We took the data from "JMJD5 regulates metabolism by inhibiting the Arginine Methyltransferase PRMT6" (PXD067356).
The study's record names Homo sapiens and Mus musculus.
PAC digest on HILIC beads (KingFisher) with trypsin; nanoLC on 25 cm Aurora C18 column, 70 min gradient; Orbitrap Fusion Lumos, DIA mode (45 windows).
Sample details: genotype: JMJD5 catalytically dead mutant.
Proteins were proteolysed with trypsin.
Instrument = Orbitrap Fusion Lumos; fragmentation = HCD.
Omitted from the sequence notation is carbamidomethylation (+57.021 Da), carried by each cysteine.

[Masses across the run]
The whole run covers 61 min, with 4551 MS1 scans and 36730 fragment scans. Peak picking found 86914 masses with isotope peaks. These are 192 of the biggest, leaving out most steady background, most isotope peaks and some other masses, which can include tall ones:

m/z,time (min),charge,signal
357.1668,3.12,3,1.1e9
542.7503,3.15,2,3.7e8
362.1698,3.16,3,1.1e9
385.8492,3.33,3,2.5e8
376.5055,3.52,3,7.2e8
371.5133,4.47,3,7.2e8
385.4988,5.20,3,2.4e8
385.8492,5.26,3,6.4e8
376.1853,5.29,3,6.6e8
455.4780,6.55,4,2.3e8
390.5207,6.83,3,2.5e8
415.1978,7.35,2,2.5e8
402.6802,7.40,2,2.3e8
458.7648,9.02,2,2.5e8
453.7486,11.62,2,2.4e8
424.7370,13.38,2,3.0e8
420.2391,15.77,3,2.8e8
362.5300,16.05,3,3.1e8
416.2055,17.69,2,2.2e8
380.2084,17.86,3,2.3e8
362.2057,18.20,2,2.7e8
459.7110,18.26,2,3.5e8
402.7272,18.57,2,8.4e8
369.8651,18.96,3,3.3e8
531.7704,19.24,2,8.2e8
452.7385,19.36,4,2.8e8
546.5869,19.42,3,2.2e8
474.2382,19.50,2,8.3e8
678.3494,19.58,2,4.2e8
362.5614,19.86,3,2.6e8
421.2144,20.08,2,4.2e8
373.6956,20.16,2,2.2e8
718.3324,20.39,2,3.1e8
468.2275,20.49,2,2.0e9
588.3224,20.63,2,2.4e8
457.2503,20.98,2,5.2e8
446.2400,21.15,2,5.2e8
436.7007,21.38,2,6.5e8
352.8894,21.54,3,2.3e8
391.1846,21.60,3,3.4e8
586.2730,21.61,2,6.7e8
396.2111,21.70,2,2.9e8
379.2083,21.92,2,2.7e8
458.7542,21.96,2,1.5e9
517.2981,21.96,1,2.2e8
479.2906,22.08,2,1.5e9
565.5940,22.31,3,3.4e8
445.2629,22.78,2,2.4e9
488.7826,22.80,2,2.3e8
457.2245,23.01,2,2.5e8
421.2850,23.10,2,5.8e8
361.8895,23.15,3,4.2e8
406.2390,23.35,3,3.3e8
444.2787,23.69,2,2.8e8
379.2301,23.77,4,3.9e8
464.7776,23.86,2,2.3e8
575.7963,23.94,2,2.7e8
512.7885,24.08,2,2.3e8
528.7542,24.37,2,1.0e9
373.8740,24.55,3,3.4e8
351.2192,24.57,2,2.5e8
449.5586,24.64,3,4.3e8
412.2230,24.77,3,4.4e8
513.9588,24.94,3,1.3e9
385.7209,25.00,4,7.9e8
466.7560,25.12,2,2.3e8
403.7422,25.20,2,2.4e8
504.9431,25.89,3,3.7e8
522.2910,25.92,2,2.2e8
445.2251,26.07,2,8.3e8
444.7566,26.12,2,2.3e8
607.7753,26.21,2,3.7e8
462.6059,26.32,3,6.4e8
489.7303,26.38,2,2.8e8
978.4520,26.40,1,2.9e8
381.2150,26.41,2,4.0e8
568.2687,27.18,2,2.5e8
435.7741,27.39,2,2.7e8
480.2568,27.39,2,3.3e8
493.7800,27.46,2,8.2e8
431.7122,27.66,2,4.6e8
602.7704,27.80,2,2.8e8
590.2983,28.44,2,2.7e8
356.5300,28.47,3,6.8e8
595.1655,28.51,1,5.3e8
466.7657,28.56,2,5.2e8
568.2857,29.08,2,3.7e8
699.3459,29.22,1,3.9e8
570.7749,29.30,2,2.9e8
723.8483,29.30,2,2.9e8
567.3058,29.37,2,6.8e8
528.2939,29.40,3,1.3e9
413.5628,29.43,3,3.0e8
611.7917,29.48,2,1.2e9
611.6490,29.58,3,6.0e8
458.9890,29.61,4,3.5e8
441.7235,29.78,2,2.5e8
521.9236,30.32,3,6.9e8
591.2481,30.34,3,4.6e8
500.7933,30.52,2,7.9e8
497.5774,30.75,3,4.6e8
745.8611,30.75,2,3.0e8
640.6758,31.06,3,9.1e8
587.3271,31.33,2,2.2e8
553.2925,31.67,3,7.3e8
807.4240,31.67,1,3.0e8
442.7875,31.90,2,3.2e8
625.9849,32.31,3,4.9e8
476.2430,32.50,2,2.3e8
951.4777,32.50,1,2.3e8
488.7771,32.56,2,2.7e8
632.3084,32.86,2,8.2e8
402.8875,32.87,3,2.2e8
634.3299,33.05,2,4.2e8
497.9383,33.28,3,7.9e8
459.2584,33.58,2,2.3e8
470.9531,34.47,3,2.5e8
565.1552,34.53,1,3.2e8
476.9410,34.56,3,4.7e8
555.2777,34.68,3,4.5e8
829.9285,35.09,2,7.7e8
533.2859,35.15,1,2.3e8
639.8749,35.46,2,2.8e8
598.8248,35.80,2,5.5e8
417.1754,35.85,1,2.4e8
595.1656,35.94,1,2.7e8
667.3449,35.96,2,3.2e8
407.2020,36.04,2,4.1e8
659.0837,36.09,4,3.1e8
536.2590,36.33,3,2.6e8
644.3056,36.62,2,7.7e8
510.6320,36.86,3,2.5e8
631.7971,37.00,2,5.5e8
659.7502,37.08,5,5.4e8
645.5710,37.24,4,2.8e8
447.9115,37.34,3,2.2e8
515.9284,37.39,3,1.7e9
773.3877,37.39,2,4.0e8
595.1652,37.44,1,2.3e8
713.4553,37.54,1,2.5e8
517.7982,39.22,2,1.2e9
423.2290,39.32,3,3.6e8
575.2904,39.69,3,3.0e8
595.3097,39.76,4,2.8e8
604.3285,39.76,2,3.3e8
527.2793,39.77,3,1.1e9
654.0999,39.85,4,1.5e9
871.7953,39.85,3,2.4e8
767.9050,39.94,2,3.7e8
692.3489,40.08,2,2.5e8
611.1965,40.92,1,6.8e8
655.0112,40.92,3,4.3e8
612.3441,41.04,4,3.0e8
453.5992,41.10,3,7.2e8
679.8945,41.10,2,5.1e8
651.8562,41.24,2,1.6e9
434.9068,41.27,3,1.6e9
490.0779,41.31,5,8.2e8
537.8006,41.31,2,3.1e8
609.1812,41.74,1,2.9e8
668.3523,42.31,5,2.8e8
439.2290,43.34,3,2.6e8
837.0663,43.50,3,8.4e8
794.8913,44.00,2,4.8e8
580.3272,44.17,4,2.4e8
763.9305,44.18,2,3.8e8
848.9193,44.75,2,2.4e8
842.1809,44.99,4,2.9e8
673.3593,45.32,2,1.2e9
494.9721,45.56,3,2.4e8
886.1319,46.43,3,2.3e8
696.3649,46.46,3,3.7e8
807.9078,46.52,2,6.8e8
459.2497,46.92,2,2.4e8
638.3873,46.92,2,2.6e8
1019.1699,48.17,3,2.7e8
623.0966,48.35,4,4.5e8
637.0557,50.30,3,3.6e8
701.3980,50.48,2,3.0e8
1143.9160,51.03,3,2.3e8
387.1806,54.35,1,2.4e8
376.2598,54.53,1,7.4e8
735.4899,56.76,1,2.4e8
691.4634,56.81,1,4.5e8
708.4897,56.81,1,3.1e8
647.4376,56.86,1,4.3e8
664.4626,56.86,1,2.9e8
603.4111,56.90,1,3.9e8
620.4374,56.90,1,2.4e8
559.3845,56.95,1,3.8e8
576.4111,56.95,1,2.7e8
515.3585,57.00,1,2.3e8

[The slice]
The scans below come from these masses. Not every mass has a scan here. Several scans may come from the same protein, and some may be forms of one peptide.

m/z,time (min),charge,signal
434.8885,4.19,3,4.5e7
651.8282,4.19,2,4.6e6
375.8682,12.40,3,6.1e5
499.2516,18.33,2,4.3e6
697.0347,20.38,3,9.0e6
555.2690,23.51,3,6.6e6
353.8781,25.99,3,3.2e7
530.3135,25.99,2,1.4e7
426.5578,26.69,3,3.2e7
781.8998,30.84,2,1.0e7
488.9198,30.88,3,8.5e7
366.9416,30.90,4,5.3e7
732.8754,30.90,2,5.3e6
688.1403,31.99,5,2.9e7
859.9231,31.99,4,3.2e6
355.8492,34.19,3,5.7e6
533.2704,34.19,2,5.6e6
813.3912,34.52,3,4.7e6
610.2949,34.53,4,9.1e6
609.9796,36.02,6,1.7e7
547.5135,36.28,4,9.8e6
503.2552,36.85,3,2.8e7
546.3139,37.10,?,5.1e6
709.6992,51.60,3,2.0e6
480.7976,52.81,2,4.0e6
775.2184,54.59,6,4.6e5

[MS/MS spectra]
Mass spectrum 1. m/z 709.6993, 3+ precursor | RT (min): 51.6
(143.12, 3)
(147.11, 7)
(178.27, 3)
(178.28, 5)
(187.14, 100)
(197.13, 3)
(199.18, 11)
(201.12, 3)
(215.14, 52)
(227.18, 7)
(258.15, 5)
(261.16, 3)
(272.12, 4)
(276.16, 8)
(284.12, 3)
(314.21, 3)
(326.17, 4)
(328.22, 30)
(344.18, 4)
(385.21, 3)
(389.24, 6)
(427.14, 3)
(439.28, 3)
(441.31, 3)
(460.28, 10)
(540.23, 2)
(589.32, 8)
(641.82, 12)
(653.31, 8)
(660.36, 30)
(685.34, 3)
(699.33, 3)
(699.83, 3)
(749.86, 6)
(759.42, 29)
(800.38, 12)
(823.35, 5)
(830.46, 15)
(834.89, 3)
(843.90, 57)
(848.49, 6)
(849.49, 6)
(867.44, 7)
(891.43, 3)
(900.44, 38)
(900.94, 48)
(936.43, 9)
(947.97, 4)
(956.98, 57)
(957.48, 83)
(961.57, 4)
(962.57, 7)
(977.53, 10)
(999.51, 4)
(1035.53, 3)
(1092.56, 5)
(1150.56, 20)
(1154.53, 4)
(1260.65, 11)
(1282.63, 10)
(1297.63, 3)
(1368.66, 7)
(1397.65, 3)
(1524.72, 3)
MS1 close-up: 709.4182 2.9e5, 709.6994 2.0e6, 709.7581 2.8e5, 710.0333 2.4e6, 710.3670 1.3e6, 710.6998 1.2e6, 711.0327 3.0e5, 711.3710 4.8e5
Annotated peaks: none
Rank 1: none found

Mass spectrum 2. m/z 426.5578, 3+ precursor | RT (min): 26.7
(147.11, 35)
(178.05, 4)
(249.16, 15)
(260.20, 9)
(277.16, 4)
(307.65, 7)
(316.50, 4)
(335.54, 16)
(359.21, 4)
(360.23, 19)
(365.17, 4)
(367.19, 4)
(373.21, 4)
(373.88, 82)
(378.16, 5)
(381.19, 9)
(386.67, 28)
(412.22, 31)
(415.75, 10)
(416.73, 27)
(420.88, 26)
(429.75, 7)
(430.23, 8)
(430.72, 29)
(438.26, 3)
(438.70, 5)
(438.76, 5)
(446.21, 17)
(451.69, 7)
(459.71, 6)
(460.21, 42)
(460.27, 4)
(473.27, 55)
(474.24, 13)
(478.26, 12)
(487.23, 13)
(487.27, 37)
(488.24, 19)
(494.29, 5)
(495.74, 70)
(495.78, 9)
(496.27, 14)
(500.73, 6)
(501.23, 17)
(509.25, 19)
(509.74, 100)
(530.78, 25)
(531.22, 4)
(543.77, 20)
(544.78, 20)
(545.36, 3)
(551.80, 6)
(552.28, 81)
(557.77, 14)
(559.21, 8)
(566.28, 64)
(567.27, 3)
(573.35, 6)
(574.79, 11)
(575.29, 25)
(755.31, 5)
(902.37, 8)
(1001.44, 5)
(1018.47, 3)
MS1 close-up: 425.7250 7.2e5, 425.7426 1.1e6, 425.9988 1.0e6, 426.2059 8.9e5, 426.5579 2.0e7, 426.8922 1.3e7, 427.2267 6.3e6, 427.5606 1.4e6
Annotated peaks: 147.11 [y1] | 260.20 [y2] | 360.23 [y6(2+)] | 335.54 [y8(3+)] | 373.88 [y9(3+)] | 559.21 [b4] | 386.67 [b6(2+)] | 460.21 [b7(2+)] | 1018.47 [b8] | 509.74 [b8(2+)] | 566.28 [b9(2+)] | 494.29 [y8-NH3(2+)] | 551.80 [y9-NH3(2+)] | 755.31 [b6-NH3] | 378.16 [b6-NH3(2+)] | 902.37 [b7-NH3] | 451.69 [b7-NH3(2+)] | 1001.44 [b8-NH3] | 500.73 [b8-H2O(2+)] | 501.23 [b8-NH3(2+)] | 557.77 [b9-NH3(2+)] | 531.22 [a4] | 420.88 [parent-NH3(3+)] | 460.27 [int GRFV]
Rank 1: (carb)-DDREGRFVLK
Probability: 35%
Could also be: none
Source protein: Afadin (AFDN, P55196), if the peptide is right

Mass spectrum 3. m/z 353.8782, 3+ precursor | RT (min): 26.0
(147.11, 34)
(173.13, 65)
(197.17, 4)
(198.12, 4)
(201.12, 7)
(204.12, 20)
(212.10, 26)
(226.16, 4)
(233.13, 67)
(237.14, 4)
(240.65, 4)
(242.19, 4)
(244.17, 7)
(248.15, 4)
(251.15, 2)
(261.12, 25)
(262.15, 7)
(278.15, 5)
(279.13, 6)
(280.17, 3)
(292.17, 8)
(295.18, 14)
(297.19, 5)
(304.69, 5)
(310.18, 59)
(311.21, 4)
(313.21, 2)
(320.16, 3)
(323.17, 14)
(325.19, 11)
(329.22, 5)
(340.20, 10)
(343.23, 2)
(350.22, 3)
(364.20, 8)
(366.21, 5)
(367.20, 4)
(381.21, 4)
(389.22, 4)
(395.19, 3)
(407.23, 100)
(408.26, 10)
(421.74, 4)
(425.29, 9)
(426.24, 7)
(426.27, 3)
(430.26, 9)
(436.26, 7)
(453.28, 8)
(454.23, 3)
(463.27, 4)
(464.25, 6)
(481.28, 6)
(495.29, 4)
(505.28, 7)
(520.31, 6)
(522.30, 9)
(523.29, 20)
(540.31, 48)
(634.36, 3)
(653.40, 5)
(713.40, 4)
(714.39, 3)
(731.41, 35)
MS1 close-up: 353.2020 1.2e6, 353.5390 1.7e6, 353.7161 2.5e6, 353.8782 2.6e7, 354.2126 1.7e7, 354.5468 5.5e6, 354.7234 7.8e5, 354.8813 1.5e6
Annotated peaks: 147.11 [y1] | 310.18 [y2] | 407.23 [y3] | 204.12 [y3(2+)] | 520.31 [y4] | 634.36 [y5] | 731.41 [y6] | 366.21 [y6(2+)] | 430.26 [y7(2+)] | 201.12 [b2] | 329.22 [b3] | 426.27 [b4] | 540.31 [b5] | 653.40 [b6] | 292.17 [y2-H2O] | 389.22 [y3-H2O] | 714.39 [y6-NH3] | 421.74 [y7-NH3(2+)] | 311.21 [b3-H2O] | 408.26 [b4-H2O] | 522.30 [b5-H2O] | 523.29 [b5-NH3] | 262.15 [b5-NH3(2+)] | 173.13 [a2] | 212.10 [int PN] | 226.16 [int KP] | 233.13 [int PY-CO] | 242.19 [int LK] | 261.12 [int PY] | 325.19 [int PNI] | 340.20 [int KPN] | 453.28 [int LKPN]
Rank 1: SLKPNIPYK
Probability: 99%
Could also be: none
Source protein: Afadin (AFDN, P55196)

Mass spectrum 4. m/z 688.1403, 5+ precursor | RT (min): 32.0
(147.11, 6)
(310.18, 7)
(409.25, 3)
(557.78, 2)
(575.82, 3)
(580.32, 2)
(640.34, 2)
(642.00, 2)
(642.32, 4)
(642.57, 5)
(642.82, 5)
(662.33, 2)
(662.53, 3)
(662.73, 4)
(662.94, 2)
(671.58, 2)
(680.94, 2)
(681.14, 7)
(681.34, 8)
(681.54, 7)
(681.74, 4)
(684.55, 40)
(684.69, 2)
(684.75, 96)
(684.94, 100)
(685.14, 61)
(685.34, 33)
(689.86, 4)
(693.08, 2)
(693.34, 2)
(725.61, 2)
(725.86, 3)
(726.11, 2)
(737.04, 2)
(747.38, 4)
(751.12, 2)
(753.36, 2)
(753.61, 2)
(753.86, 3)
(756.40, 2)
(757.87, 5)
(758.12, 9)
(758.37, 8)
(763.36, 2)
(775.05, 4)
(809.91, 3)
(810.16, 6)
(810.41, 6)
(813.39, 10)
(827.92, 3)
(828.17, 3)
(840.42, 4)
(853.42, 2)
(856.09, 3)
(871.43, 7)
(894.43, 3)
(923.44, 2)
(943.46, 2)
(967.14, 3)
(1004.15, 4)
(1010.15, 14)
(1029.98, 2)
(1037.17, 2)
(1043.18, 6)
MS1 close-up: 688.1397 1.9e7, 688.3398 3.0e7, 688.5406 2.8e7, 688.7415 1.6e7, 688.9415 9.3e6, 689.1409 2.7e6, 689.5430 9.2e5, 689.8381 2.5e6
Annotated peaks: 147.11 [y1] | 310.18 [y2] | 409.25 [y3] | 575.82 [y10(2+)] | 640.34 [y11(2+)] | 747.38 [y13(2+)] | 840.42 [y15(2+)] | 775.05 [y20(3+)] | 813.39 [y21(3+)] | 856.09 [y22(3+)] | 894.43 [y23(3+)] | 923.44 [y24(3+)] | 662.33 [y29(5+)] | 756.40 [b7] | 871.43 [b8] | 557.78 [b10(2+)] | 693.34 [b12(2+)] | 1029.98 [b18(2+)] | 943.46 [b25(3+)] | 967.14 [b26(3+)] | 1010.15 [b27(3+)] | 1043.18 [b28(3+)] | 580.32 [b5-H2O] | 853.42 [b8-H2O] | 684.55 [parent-H2O(5+)] | 662.53 [y29(5+) M+1] | 662.73 [y29(5+) M+2] | 662.94 [y29(5+) M+3] | 684.75 [parent-H2O(5+) M+1] | 684.94 [parent-H2O(5+) M+2] | 685.14 [parent-H2O(5+) M+3]
Rank 1: EALRQASDKDDRPFQGEDVENSRLAAEVYK
Probability: 99%
Could also be: none
Source protein: Afadin (AFDN, P55196)

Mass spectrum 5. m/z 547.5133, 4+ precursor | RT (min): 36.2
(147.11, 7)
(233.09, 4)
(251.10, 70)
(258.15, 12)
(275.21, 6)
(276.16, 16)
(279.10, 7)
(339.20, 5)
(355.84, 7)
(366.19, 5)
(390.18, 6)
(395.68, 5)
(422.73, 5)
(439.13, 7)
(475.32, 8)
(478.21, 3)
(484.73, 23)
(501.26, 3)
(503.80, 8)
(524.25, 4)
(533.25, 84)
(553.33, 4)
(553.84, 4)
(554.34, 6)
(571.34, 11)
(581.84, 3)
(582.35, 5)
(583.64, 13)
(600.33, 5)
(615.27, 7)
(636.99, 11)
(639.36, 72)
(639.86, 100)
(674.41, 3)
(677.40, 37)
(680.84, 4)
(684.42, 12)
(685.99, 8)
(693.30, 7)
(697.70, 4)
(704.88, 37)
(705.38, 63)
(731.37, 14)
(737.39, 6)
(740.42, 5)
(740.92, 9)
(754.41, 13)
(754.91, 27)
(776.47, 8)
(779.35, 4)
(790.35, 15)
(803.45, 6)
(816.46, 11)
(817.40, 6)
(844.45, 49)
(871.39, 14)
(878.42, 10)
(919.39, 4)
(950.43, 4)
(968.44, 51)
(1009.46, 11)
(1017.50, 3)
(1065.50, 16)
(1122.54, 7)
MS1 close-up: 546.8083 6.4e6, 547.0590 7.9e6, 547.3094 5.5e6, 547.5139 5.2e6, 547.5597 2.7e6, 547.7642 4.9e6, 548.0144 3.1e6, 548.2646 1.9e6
Annotated peaks: 147.11 [y1] | 276.16 [y2] | 478.21 [y4] | 615.27 [y5] | 871.39 [y8] | 968.44 [y9] | 484.73 [y9(2+)] | 1065.50 [y10] | 533.25 [y10(2+)] | 355.84 [y10(3+)] | 583.64 [y16(3+)] | 636.99 [y17(3+)] | 279.10 [b2] | 439.13 [b3] | 779.35 [b6] | 390.18 [b6(2+)] | 878.42 [b7] | 1009.46 [b8] | 1122.54 [b9] | 258.15 [y2-H2O] | 950.43 [y9-H2O] | 524.25 [y10-H2O(2+)] | 251.10 [a2] | 501.26 [int CIAR]
Rank 1: DYCIARVMLPPGAQHSDEK
Probability: 99%
Could also be: none
Source protein: Afadin (AFDN, P55196)

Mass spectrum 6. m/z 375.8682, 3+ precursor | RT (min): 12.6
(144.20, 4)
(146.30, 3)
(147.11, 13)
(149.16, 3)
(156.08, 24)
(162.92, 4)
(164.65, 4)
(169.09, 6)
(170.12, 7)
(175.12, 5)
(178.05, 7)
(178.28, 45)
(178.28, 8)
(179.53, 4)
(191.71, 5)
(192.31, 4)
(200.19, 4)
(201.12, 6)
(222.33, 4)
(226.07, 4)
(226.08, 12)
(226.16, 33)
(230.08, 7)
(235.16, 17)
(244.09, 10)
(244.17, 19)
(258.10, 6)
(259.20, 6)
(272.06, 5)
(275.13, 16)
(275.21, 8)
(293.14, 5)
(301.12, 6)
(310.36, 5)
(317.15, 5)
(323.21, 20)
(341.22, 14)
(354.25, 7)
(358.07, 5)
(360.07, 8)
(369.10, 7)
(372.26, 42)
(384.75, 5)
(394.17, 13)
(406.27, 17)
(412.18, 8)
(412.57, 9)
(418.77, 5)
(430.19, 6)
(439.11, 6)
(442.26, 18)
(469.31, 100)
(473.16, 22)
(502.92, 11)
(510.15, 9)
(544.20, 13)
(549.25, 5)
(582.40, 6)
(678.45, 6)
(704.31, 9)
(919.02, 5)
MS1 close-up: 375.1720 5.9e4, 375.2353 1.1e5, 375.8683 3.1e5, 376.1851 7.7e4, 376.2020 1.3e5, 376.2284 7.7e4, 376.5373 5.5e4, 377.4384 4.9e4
Annotated peaks: 147.11 [y1] | 275.21 [y2] | 372.26 [y3] | 469.31 [y4] | 235.16 [y4(2+)] | 582.40 [y5] | 244.09 [b2] | 473.16 [b4] | 544.20 [b5] | 354.25 [y3-H2O] | 226.08 [b2-H2O] | 301.12 [int NDA] | 323.21 [int PPK]
Rank 1: NENDAIPPKK
Probability: 99%
Could also be: none
Source protein: Afadin (AFDN, P55196)

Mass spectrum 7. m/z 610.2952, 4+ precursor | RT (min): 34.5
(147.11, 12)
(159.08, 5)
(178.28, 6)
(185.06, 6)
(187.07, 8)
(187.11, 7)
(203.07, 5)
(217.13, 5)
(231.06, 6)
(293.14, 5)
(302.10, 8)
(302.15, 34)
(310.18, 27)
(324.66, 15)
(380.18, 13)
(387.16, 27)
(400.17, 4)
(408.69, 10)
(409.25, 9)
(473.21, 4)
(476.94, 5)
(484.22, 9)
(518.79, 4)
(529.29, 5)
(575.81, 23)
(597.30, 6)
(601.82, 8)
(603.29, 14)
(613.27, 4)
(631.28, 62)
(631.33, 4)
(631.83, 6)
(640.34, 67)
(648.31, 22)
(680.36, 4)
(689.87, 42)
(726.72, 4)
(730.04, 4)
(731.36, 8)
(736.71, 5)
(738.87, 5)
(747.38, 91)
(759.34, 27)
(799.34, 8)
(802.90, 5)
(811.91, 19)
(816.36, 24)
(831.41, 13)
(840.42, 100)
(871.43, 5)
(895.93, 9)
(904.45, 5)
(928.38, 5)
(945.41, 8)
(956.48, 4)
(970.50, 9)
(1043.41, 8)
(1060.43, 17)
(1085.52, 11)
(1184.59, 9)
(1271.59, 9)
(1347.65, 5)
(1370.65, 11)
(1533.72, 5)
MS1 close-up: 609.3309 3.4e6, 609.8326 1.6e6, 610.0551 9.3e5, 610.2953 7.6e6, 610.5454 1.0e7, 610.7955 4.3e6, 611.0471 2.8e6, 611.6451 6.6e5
Relative to scan 4, this peptide measures about 998.51 Da lighter. Shared peaks include that scan's y1, y2, y3, y10(2+), y11(2+), y13(2+) and y15(2+).
Annotated peaks: 147.11 [y1] | 310.18 [y2] | 409.25 [y3] | 680.36 [y6] | 518.79 [y9(2+)] | 575.81 [y10(2+)] | 640.34 [y11(2+)] | 689.87 [y12(2+)] | 747.38 [y13(2+)] | 811.91 [y14(2+)] | 840.42 [y15(2+)] | 904.45 [y16(2+)] | 736.71 [y19(3+)] | 231.06 [b2] | 387.16 [b3] | 484.22 [b4] | 631.28 [b5] | 759.34 [b6] | 380.18 [b6(2+)] | 816.36 [b7] | 408.69 [b7(2+)] | 945.41 [b8] | 473.21 [b8(2+)] | 1060.43 [b9] | 631.33 [y11-H2O(2+)] | 631.83 [y11-NH3(2+)] | 738.87 [y13-NH3(2+)] | 802.90 [y14-H2O(2+)] | 831.41 [y15-H2O(2+)] | 895.93 [y16-NH3(2+)] | 613.27 [b5-H2O] | 799.34 [b7-NH3] | 400.17 [b7-NH3(2+)] | 928.38 [b8-NH3] | 1043.41 [b9-NH3] | 203.07 [a2] | 603.29 [a5] | 159.08 [int GE-CO] | 187.07 [int GE] | 302.10 [int GED] | 529.29 [int RPFQ]
Rank 1: DDRPFQGEDVENSRLAAEVYK
Probability: 99%
Could also be: none
Source protein: Afadin (AFDN, P55196)

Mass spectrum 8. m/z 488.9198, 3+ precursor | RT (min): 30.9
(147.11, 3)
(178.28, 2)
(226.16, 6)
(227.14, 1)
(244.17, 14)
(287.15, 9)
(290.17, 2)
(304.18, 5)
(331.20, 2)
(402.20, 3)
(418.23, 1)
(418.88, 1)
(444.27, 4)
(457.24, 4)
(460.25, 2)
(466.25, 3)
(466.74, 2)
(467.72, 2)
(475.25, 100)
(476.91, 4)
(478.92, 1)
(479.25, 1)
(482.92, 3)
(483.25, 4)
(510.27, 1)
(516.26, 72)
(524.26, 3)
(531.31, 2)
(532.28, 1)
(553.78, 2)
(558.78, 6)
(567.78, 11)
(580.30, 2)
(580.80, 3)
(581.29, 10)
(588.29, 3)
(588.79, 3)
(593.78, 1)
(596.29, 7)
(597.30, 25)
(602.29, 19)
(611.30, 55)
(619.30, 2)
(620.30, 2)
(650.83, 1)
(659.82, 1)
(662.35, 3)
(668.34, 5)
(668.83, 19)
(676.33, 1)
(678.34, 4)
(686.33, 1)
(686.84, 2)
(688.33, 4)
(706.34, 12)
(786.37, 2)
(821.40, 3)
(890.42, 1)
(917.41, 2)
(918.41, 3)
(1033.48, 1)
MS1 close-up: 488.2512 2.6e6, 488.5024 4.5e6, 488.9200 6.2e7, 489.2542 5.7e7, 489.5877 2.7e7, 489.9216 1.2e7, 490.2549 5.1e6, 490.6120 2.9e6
Annotated peaks: 147.11 [y1] | 244.17 [y2] | 331.20 [y3] | 418.23 [y4] | 531.31 [y5] | 662.35 [y6] | 475.25 [y8(2+)] | 581.29 [y10(2+)] | 304.18 [b2] | 516.26 [b4] | 402.20 [b6(2+)] | 467.72 [b7(2+)] | 524.26 [b8(2+)] | 567.78 [b9(2+)] | 611.30 [b10(2+)] | 659.82 [b11(2+)] | 226.16 [y2-H2O] | 227.14 [y2-NH3] | 466.25 [y8-H2O(2+)] | 466.74 [y8-NH3(2+)] | 287.15 [b2-NH3] | 786.37 [b6-NH3] | 917.41 [b7-NH3] | 558.78 [b9-H2O(2+)] | 602.29 [b10-H2O(2+)] | 482.92 [parent-H2O(3+)] | 483.25 [parent-NH3(3+)] | 532.28 [int MRML]
Rank 1: FRPDMRMLSSPK
Probability: 99%
Could also be: none
Source protein: Afadin (AFDN, P55196)

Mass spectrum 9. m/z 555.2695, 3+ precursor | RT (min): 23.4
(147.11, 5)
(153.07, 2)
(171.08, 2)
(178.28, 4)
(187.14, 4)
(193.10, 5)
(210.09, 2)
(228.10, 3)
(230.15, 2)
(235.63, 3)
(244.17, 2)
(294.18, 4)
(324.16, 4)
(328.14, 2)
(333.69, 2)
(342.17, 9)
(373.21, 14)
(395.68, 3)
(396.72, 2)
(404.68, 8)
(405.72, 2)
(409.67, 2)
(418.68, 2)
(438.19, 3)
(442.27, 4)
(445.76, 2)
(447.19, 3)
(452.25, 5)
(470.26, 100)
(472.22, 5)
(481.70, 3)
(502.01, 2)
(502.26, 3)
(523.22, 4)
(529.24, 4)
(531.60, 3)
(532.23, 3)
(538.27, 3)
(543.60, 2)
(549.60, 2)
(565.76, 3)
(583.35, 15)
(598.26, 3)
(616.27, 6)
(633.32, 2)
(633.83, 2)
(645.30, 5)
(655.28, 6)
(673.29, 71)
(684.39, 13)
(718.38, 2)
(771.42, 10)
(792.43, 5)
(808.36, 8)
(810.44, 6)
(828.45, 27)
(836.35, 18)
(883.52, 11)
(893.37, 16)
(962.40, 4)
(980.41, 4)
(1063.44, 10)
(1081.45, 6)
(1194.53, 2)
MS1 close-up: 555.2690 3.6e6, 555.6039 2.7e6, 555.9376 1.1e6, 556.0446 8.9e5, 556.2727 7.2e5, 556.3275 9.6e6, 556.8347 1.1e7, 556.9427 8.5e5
Annotated peaks: 147.11 [y1] | 373.21 [y3] | 470.26 [y4] | 235.63 [y4(2+)] | 583.35 [y5] | 684.39 [y6] | 771.42 [y7] | 828.45 [y8] | 472.22 [b4] | 529.24 [b5] | 616.27 [b6] | 673.29 [b7] | 836.35 [b8] | 418.68 [b8(2+)] | 893.37 [b9] | 447.19 [b9(2+)] | 980.41 [b10] | 1081.45 [b11] | 1194.53 [b12] | 452.25 [y4-H2O] | 333.69 [y6-H2O(2+)] | 810.44 [y8-H2O] | 405.72 [y8-H2O(2+)] | 228.10 [b4-NH3(2+)] | 598.26 [b6-H2O] | 655.28 [b7-H2O] | 328.14 [b7-H2O(2+)] | 409.67 [b8-H2O(2+)] | 438.19 [b9-H2O(2+)] | 962.40 [b10-H2O] | 481.70 [b10-H2O(2+)] | 1063.44 [b11-H2O] | 532.23 [b11-H2O(2+)] | 645.30 [a7] | 808.36 [a8] | 324.16 [int PPE]
Rank 1: ERADGSGYGSTLPPEK
Probability: 98%
Could also be: none
Source protein: Afadin (AFDN, P55196)

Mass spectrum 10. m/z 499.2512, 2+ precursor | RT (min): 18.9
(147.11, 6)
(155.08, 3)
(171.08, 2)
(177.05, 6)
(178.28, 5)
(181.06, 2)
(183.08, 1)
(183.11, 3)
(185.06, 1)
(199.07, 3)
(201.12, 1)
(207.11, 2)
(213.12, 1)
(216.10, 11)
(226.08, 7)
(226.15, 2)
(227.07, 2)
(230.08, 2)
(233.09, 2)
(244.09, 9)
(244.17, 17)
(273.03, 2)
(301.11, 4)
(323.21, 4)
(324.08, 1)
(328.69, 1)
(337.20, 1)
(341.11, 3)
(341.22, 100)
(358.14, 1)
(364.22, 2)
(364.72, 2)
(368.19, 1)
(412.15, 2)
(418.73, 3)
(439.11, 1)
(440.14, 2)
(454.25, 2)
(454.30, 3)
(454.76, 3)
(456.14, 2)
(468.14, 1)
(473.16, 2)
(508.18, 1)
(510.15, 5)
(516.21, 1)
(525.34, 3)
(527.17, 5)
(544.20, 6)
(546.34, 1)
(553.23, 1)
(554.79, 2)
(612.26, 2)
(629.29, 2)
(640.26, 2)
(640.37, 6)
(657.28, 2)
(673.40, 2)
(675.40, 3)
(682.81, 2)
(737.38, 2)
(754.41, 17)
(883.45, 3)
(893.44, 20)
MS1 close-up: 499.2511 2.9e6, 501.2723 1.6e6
Against scan 6, the neutral mass is about 128.09 Da lighter. Shared peaks include scan 6's b2, b4, b5 and y1. Moved by the same mass: scan 6's y3 to 244.17 (y2 here), y4 to 341.22 (y3 here), y5 to 454.30 (y4 here).
Annotated peaks: 147.11 [y1] | 244.17 [y2] | 341.22 [y3] | 454.30 [y4] | 525.34 [y5] | 640.37 [y6] | 754.41 [y7] | 883.45 [y8] | 244.09 [b2] | 358.14 [b3] | 473.16 [b4] | 544.20 [b5] | 657.28 [b6] | 226.15 [y2-H2O] | 323.21 [y3-H2O] | 737.38 [y7-NH3] | 226.08 [b2-H2O] | 227.07 [b2-NH3] | 341.11 [b3-NH3] | 456.14 [b4-NH3] | 527.17 [b5-NH3] | 640.26 [b6-NH3] | 216.10 [a2] | 516.21 [a5] | 629.29 [a6] | 230.08 [int ND] | 301.11 [int NDA]
Rank 1: NENDAIPPK
Probability: 99%
Could also be: none
Source protein: Afadin (AFDN, P55196)

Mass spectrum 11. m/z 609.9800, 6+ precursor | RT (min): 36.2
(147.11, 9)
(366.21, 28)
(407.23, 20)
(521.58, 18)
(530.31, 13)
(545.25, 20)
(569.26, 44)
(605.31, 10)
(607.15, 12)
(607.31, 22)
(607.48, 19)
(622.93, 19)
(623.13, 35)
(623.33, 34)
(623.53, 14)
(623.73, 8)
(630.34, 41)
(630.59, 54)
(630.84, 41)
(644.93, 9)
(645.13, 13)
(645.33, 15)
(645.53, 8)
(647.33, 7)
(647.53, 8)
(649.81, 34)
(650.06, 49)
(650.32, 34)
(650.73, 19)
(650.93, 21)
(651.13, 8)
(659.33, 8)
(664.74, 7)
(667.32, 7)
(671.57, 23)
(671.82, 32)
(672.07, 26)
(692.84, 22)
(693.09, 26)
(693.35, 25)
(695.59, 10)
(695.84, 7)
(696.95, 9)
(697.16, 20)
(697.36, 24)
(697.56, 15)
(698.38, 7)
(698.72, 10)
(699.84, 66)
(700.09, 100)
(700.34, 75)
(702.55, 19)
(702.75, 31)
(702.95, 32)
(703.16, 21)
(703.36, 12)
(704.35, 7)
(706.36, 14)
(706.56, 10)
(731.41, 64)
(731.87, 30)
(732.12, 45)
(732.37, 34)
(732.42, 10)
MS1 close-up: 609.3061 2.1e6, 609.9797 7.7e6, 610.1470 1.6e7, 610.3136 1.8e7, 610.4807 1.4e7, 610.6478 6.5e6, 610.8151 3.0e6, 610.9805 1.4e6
Relative to scan 3, the neutral mass is about 2595.22 Da heavier. The peaks in common include that scan's y1, y3, y6 and y6(2+).
Annotated peaks: 147.11 [y1] | 407.23 [y3] | 731.41 [y6] | 366.21 [y6(2+)] | 530.31 [y9(2+)] | 698.38 [y19(3+)] | 545.25 [b4] | 569.26 [b9(2+)] | 521.58 [b13(3+)] | 607.15 [parent-NH3(6+)] | 607.31 [parent-NH3(6+) M+1] | 607.48 [parent-NH3(6+) M+2] | 698.72 [y19(3+) M+1]
Rank 1: RMQEFRSSDGRPDSGGTLRIYADSLKPNIPYK
Probability: 60%
Could also be: none
Source protein: Afadin (AFDN, P55196), if the peptide is right

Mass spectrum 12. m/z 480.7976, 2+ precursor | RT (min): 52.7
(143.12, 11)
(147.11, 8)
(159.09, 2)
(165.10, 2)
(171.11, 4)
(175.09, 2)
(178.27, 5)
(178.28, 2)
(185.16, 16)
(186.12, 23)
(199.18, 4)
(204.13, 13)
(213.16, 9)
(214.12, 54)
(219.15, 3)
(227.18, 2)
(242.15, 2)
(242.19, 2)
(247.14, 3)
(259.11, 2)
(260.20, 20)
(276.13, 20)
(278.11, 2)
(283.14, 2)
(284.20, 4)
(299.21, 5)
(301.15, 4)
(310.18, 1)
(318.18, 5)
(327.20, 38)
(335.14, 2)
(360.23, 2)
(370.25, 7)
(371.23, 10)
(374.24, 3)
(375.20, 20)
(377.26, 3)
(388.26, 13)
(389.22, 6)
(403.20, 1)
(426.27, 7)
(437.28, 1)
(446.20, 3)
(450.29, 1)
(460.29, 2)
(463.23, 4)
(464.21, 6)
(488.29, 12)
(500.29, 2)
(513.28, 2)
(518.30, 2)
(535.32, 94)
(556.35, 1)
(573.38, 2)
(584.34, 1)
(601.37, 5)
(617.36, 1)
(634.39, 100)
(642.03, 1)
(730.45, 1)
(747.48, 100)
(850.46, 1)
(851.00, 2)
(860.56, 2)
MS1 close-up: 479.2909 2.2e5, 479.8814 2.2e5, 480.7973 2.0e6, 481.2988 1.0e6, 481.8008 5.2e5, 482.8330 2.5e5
Annotated peaks: 147.11 [y1] | 260.20 [y2] | 388.26 [y3] | 535.32 [y4] | 634.39 [y5] | 747.48 [y6] | 374.24 [y6(2+)] | 860.56 [y7] | 214.12 [b2] | 327.20 [b3] | 426.27 [b4] | 242.19 [y2-H2O] | 370.25 [y3-H2O] | 371.23 [y3-NH3] | 518.30 [y4-NH3] | 617.36 [y5-NH3] | 730.45 [y6-NH3] | 186.12 [a2] | 299.21 [a3] | 185.16 [int LV-CO] | 199.18 [int IL-CO] | 213.16 [int LV] | 219.15 [int VF-CO] | 227.18 [int IL] | 242.15 [int QL] | 247.14 [int VF] | 276.13 [int FQ] | 360.23 [int LVF] | 375.20 [int VFQ] | 389.22 [int FQL] | 488.29 [int LVFQ]
Rank 1: (carb)-GILVFQLK
Probability: 90%
Could also be: none
Source protein: Afadin (AFDN, P55196)

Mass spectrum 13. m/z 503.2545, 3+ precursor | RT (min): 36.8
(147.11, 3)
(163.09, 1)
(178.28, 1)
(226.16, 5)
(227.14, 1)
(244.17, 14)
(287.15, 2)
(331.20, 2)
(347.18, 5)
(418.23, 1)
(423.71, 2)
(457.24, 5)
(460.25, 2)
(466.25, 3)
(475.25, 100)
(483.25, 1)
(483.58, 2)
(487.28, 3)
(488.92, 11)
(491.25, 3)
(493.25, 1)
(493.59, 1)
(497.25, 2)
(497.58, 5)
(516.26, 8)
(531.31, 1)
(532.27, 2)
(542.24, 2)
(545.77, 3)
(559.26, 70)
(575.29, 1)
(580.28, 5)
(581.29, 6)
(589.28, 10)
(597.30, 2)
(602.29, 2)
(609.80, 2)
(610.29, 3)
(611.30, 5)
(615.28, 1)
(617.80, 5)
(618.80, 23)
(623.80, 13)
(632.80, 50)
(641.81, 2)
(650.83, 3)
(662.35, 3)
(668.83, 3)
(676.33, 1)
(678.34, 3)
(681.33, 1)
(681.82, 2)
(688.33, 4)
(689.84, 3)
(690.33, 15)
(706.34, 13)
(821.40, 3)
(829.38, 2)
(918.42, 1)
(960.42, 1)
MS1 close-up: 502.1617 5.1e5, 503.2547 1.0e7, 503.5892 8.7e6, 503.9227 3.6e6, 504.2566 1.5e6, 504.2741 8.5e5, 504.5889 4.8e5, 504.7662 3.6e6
Compared with scan 8, the neutral mass is about 43.00 Da heavier. Recurring here: that scan's y1, y2, y3, y4, y5, y6, y8(2+) and y10(2+). Shifted by that mass, divided by the ion's charge: scan 8's b2 to 347.18, b4 to 559.26, b6(2+) to 423.71, b8(2+) to 545.77, b9(2+) to 589.28.
Annotated peaks: 147.11 [y1] | 244.17 [y2] | 331.20 [y3] | 418.23 [y4] | 531.31 [y5] | 662.35 [y6] | 475.25 [y8(2+)] | 581.29 [y10(2+)] | 347.18 [b2] | 559.26 [b4] | 423.71 [b6(2+)] | 545.77 [b8(2+)] | 589.28 [b9(2+)] | 632.80 [b10(2+)] | 681.33 [b11(2+)] | 226.16 [y2-H2O] | 227.14 [y2-NH3] | 466.25 [y8-H2O(2+)] | 650.83 [y11-NH3(2+)] | 542.24 [b4-NH3] | 829.38 [b6-NH3] | 960.42 [b7-NH3] | 580.28 [b9-H2O(2+)] | 623.80 [b10-H2O(2+)] | 163.09 [a1] | 497.25 [parent-H2O(3+)] | 497.58 [parent-NH3(3+)] | 532.27 [int MRML]
Rank 1: (carb)-FRPDMRMLSSPK
Probability: 85%
Could also be: none
Source protein: Afadin (AFDN, P55196)

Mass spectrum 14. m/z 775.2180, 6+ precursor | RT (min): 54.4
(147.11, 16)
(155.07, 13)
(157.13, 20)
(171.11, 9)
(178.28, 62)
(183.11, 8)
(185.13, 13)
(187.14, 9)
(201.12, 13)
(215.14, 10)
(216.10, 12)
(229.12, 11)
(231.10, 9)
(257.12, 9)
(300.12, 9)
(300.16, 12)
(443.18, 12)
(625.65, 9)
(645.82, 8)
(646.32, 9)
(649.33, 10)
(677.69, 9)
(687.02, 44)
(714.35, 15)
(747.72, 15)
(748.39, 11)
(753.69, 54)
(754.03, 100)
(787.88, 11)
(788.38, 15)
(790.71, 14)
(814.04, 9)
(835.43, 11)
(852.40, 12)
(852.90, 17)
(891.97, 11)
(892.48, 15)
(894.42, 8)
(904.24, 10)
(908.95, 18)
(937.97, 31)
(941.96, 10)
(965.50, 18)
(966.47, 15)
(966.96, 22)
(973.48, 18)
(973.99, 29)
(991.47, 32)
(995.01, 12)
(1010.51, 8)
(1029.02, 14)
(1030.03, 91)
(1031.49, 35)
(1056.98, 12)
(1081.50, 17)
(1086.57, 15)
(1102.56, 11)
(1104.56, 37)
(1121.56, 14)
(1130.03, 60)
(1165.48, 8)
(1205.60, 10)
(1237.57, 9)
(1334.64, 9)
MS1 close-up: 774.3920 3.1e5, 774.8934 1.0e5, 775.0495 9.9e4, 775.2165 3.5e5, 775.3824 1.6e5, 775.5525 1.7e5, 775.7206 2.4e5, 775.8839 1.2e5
Annotated peaks: 147.11 [y1] | 645.82 [y10(2+)] | 714.35 [y11(2+)] | 787.88 [y12(2+)] | 852.40 [y13(2+)] | 908.95 [y14(2+)] | 966.47 [y15(2+)] | 1081.50 [y17(2+)] | 1130.03 [y18(2+)] | 753.69 [y18(3+)] | 1237.57 [y20(2+)] | 185.13 [b2] | 300.16 [b3] | 835.43 [b14(2+)] | 891.97 [b15(2+)] | 965.50 [b16(2+)] | 1030.03 [b17(2+)] | 687.02 [b17(3+)] | 1086.57 [b18(2+)] | 157.13 [a2] | 443.18 [int PTED] | 646.32 [y10(2+) M+1] | 754.03 [y18(3+) M+1] | 788.38 [y12(2+) M+1] | 852.90 [y13(2+) M+1]
Rank 1: LADIIHHWNANRLDLFEISQPTEDLEFHGVMRFYFQDK picked at isotope +1
Probability: 90%
Could also be: none
Source protein: Afadin (AFDN, P55196)

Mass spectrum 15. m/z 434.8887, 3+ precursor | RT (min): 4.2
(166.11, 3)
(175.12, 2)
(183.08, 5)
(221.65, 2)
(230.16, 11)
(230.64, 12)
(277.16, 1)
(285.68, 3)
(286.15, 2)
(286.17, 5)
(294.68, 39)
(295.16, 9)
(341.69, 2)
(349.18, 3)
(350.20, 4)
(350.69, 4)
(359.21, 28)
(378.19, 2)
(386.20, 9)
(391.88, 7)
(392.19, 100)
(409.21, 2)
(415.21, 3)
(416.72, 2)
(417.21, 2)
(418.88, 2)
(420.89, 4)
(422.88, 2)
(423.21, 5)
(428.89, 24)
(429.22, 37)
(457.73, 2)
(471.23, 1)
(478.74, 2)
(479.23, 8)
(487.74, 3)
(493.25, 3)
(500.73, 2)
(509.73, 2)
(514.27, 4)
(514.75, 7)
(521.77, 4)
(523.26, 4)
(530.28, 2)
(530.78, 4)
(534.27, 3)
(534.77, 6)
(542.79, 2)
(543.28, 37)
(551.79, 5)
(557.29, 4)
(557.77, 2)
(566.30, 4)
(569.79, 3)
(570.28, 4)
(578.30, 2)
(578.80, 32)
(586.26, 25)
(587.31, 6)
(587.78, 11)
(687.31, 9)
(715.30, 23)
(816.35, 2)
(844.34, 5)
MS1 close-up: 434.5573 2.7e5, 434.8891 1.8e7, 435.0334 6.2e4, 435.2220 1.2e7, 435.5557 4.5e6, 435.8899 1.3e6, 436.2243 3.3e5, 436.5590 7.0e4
Annotated peaks: 230.16 [y3(2+)] | 294.68 [y4(2+)] | 359.21 [y5(2+)] | 416.72 [y6(2+)] | 551.79 [y9(2+)] | 587.31 [y10(2+)] | 391.88 [y10(3+)] | 471.23 [b5] | 586.26 [b6] | 715.30 [b7] | 844.34 [b8] | 500.73 [b9(2+)] | 221.65 [y3-NH3(2+)] | 285.68 [y4-H2O(2+)] | 286.17 [y4-NH3(2+)] | 350.20 [y5-H2O(2+)] | 350.69 [y5-NH3(2+)] | 514.27 [y8-H2O(2+)] | 542.79 [y9-H2O(2+)] | 543.28 [y9-NH3(2+)] | 578.30 [y10-H2O(2+)] | 578.80 [y10-NH3(2+)] | 183.08 [b2-H2O] | 687.31 [a7] | 816.35 [a8] | 428.89 [parent-H2O(3+)] | 429.22 [parent-NH3(3+)] | 286.15 [int ER]
Rank 1: (ac)-SAGGRDEERRK
Probability: 99%
Could also be: none
Source protein: Afadin (AFDN, P55196)

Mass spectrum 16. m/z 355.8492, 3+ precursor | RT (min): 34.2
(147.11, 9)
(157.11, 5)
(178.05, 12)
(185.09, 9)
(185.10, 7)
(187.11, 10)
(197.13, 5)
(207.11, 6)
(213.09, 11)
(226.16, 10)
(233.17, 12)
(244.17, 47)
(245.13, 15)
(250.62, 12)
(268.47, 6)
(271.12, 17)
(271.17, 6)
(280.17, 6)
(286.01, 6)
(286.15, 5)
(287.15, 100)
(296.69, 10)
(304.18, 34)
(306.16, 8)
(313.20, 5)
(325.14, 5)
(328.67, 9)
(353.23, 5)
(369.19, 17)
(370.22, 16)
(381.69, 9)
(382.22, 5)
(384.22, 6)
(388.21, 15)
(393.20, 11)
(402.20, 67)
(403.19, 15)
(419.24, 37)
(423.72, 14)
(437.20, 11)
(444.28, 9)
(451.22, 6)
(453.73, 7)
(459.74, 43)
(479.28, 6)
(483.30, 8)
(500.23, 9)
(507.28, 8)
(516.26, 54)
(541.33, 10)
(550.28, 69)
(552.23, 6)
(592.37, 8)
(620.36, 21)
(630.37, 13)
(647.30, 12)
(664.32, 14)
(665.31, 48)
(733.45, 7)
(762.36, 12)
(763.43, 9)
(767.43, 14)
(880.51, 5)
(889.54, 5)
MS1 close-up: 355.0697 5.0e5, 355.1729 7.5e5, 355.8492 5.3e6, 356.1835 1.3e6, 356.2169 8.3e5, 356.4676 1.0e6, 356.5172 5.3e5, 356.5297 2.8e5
Against scan 8, the neutral mass is about 399.21 Da lighter. Recurring here: scan 8's b2, b4 and b6(2+). Shifted by that mass, divided by the ion's charge: that scan's y10(2+) to 381.69 (y6(2+) here).
Annotated peaks: 419.24 [y3] | 550.28 [y4] | 665.31 [y5] | 762.36 [y6] | 381.69 [y6(2+)] | 459.74 [y7(2+)] | 304.18 [b2] | 516.26 [b4] | 647.30 [b5] | 402.20 [b6(2+)] | 451.22 [y7-NH3(2+)] | 287.15 [b2-NH3] | 393.20 [b6-H2O(2+)] | 185.09 [int PD-CO] | 213.09 [int PD] | 369.19 [int RPD] | 500.23 [int RPDM]
Rank 1: FRPDMRML
Probability: 99%
Could also be: none
Source protein: Afadin (AFDN, P55196)

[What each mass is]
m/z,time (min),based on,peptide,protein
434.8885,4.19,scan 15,(ac)-SAGGRDEERRK,AFDN
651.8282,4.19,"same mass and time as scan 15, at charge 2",(ac)-SAGGRDEERRK,AFDN
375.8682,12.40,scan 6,NENDAIPPKK,AFDN
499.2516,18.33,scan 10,NENDAIPPK,AFDN
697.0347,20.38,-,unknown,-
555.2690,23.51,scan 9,ERADGSGYGSTLPPEK,AFDN
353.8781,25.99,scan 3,SLKPNIPYK,AFDN
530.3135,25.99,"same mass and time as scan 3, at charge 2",SLKPNIPYK,AFDN
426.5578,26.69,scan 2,(carb)-DDREGRFVLK (only a guess),"AFDN, if the peptide is right"
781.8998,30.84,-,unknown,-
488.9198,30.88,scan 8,FRPDMRMLSSPK,AFDN
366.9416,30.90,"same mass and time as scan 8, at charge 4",FRPDMRMLSSPK,AFDN
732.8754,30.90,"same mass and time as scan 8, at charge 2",FRPDMRMLSSPK,AFDN
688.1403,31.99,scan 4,EALRQASDKDDRPFQGEDVENSRLAAEVYK,AFDN
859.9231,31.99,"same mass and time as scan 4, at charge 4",EALRQASDKDDRPFQGEDVENSRLAAEVYK,AFDN
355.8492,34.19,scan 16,FRPDMRML,AFDN
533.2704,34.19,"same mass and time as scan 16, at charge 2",FRPDMRML,AFDN
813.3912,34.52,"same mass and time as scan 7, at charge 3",DDRPFQGEDVENSRLAAEVYK,AFDN
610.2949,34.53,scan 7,DDRPFQGEDVENSRLAAEVYK,AFDN
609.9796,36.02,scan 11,RMQEFRSSDGRPDSGGTLRIYADSLKPNIPYK (uncertain),"AFDN, if the peptide is right"
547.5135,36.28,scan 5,DYCIARVMLPPGAQHSDEK,AFDN
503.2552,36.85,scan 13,(carb)-FRPDMRMLSSPK,AFDN
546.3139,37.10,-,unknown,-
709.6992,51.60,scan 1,unknown,-
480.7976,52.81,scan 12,(carb)-GILVFQLK,AFDN
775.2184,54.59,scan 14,LADIIHHWNANRLDLFEISQPTEDLEFHGVMRFYFQDK picked at isotope +1,AFDN

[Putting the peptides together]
- Scans 3, 4, 5, 6, 7, 8, 9, 10, 12, 13, 14, 15 and 16: 12 peptides of Afadin (AFDN, P55196). These scans cover residues 2-50, 79-90, 130-139, 175-204, 256-264, 294-312, 337-344 and 368-383 of its 1824 residues. Scans 2 and 11 may belong here too.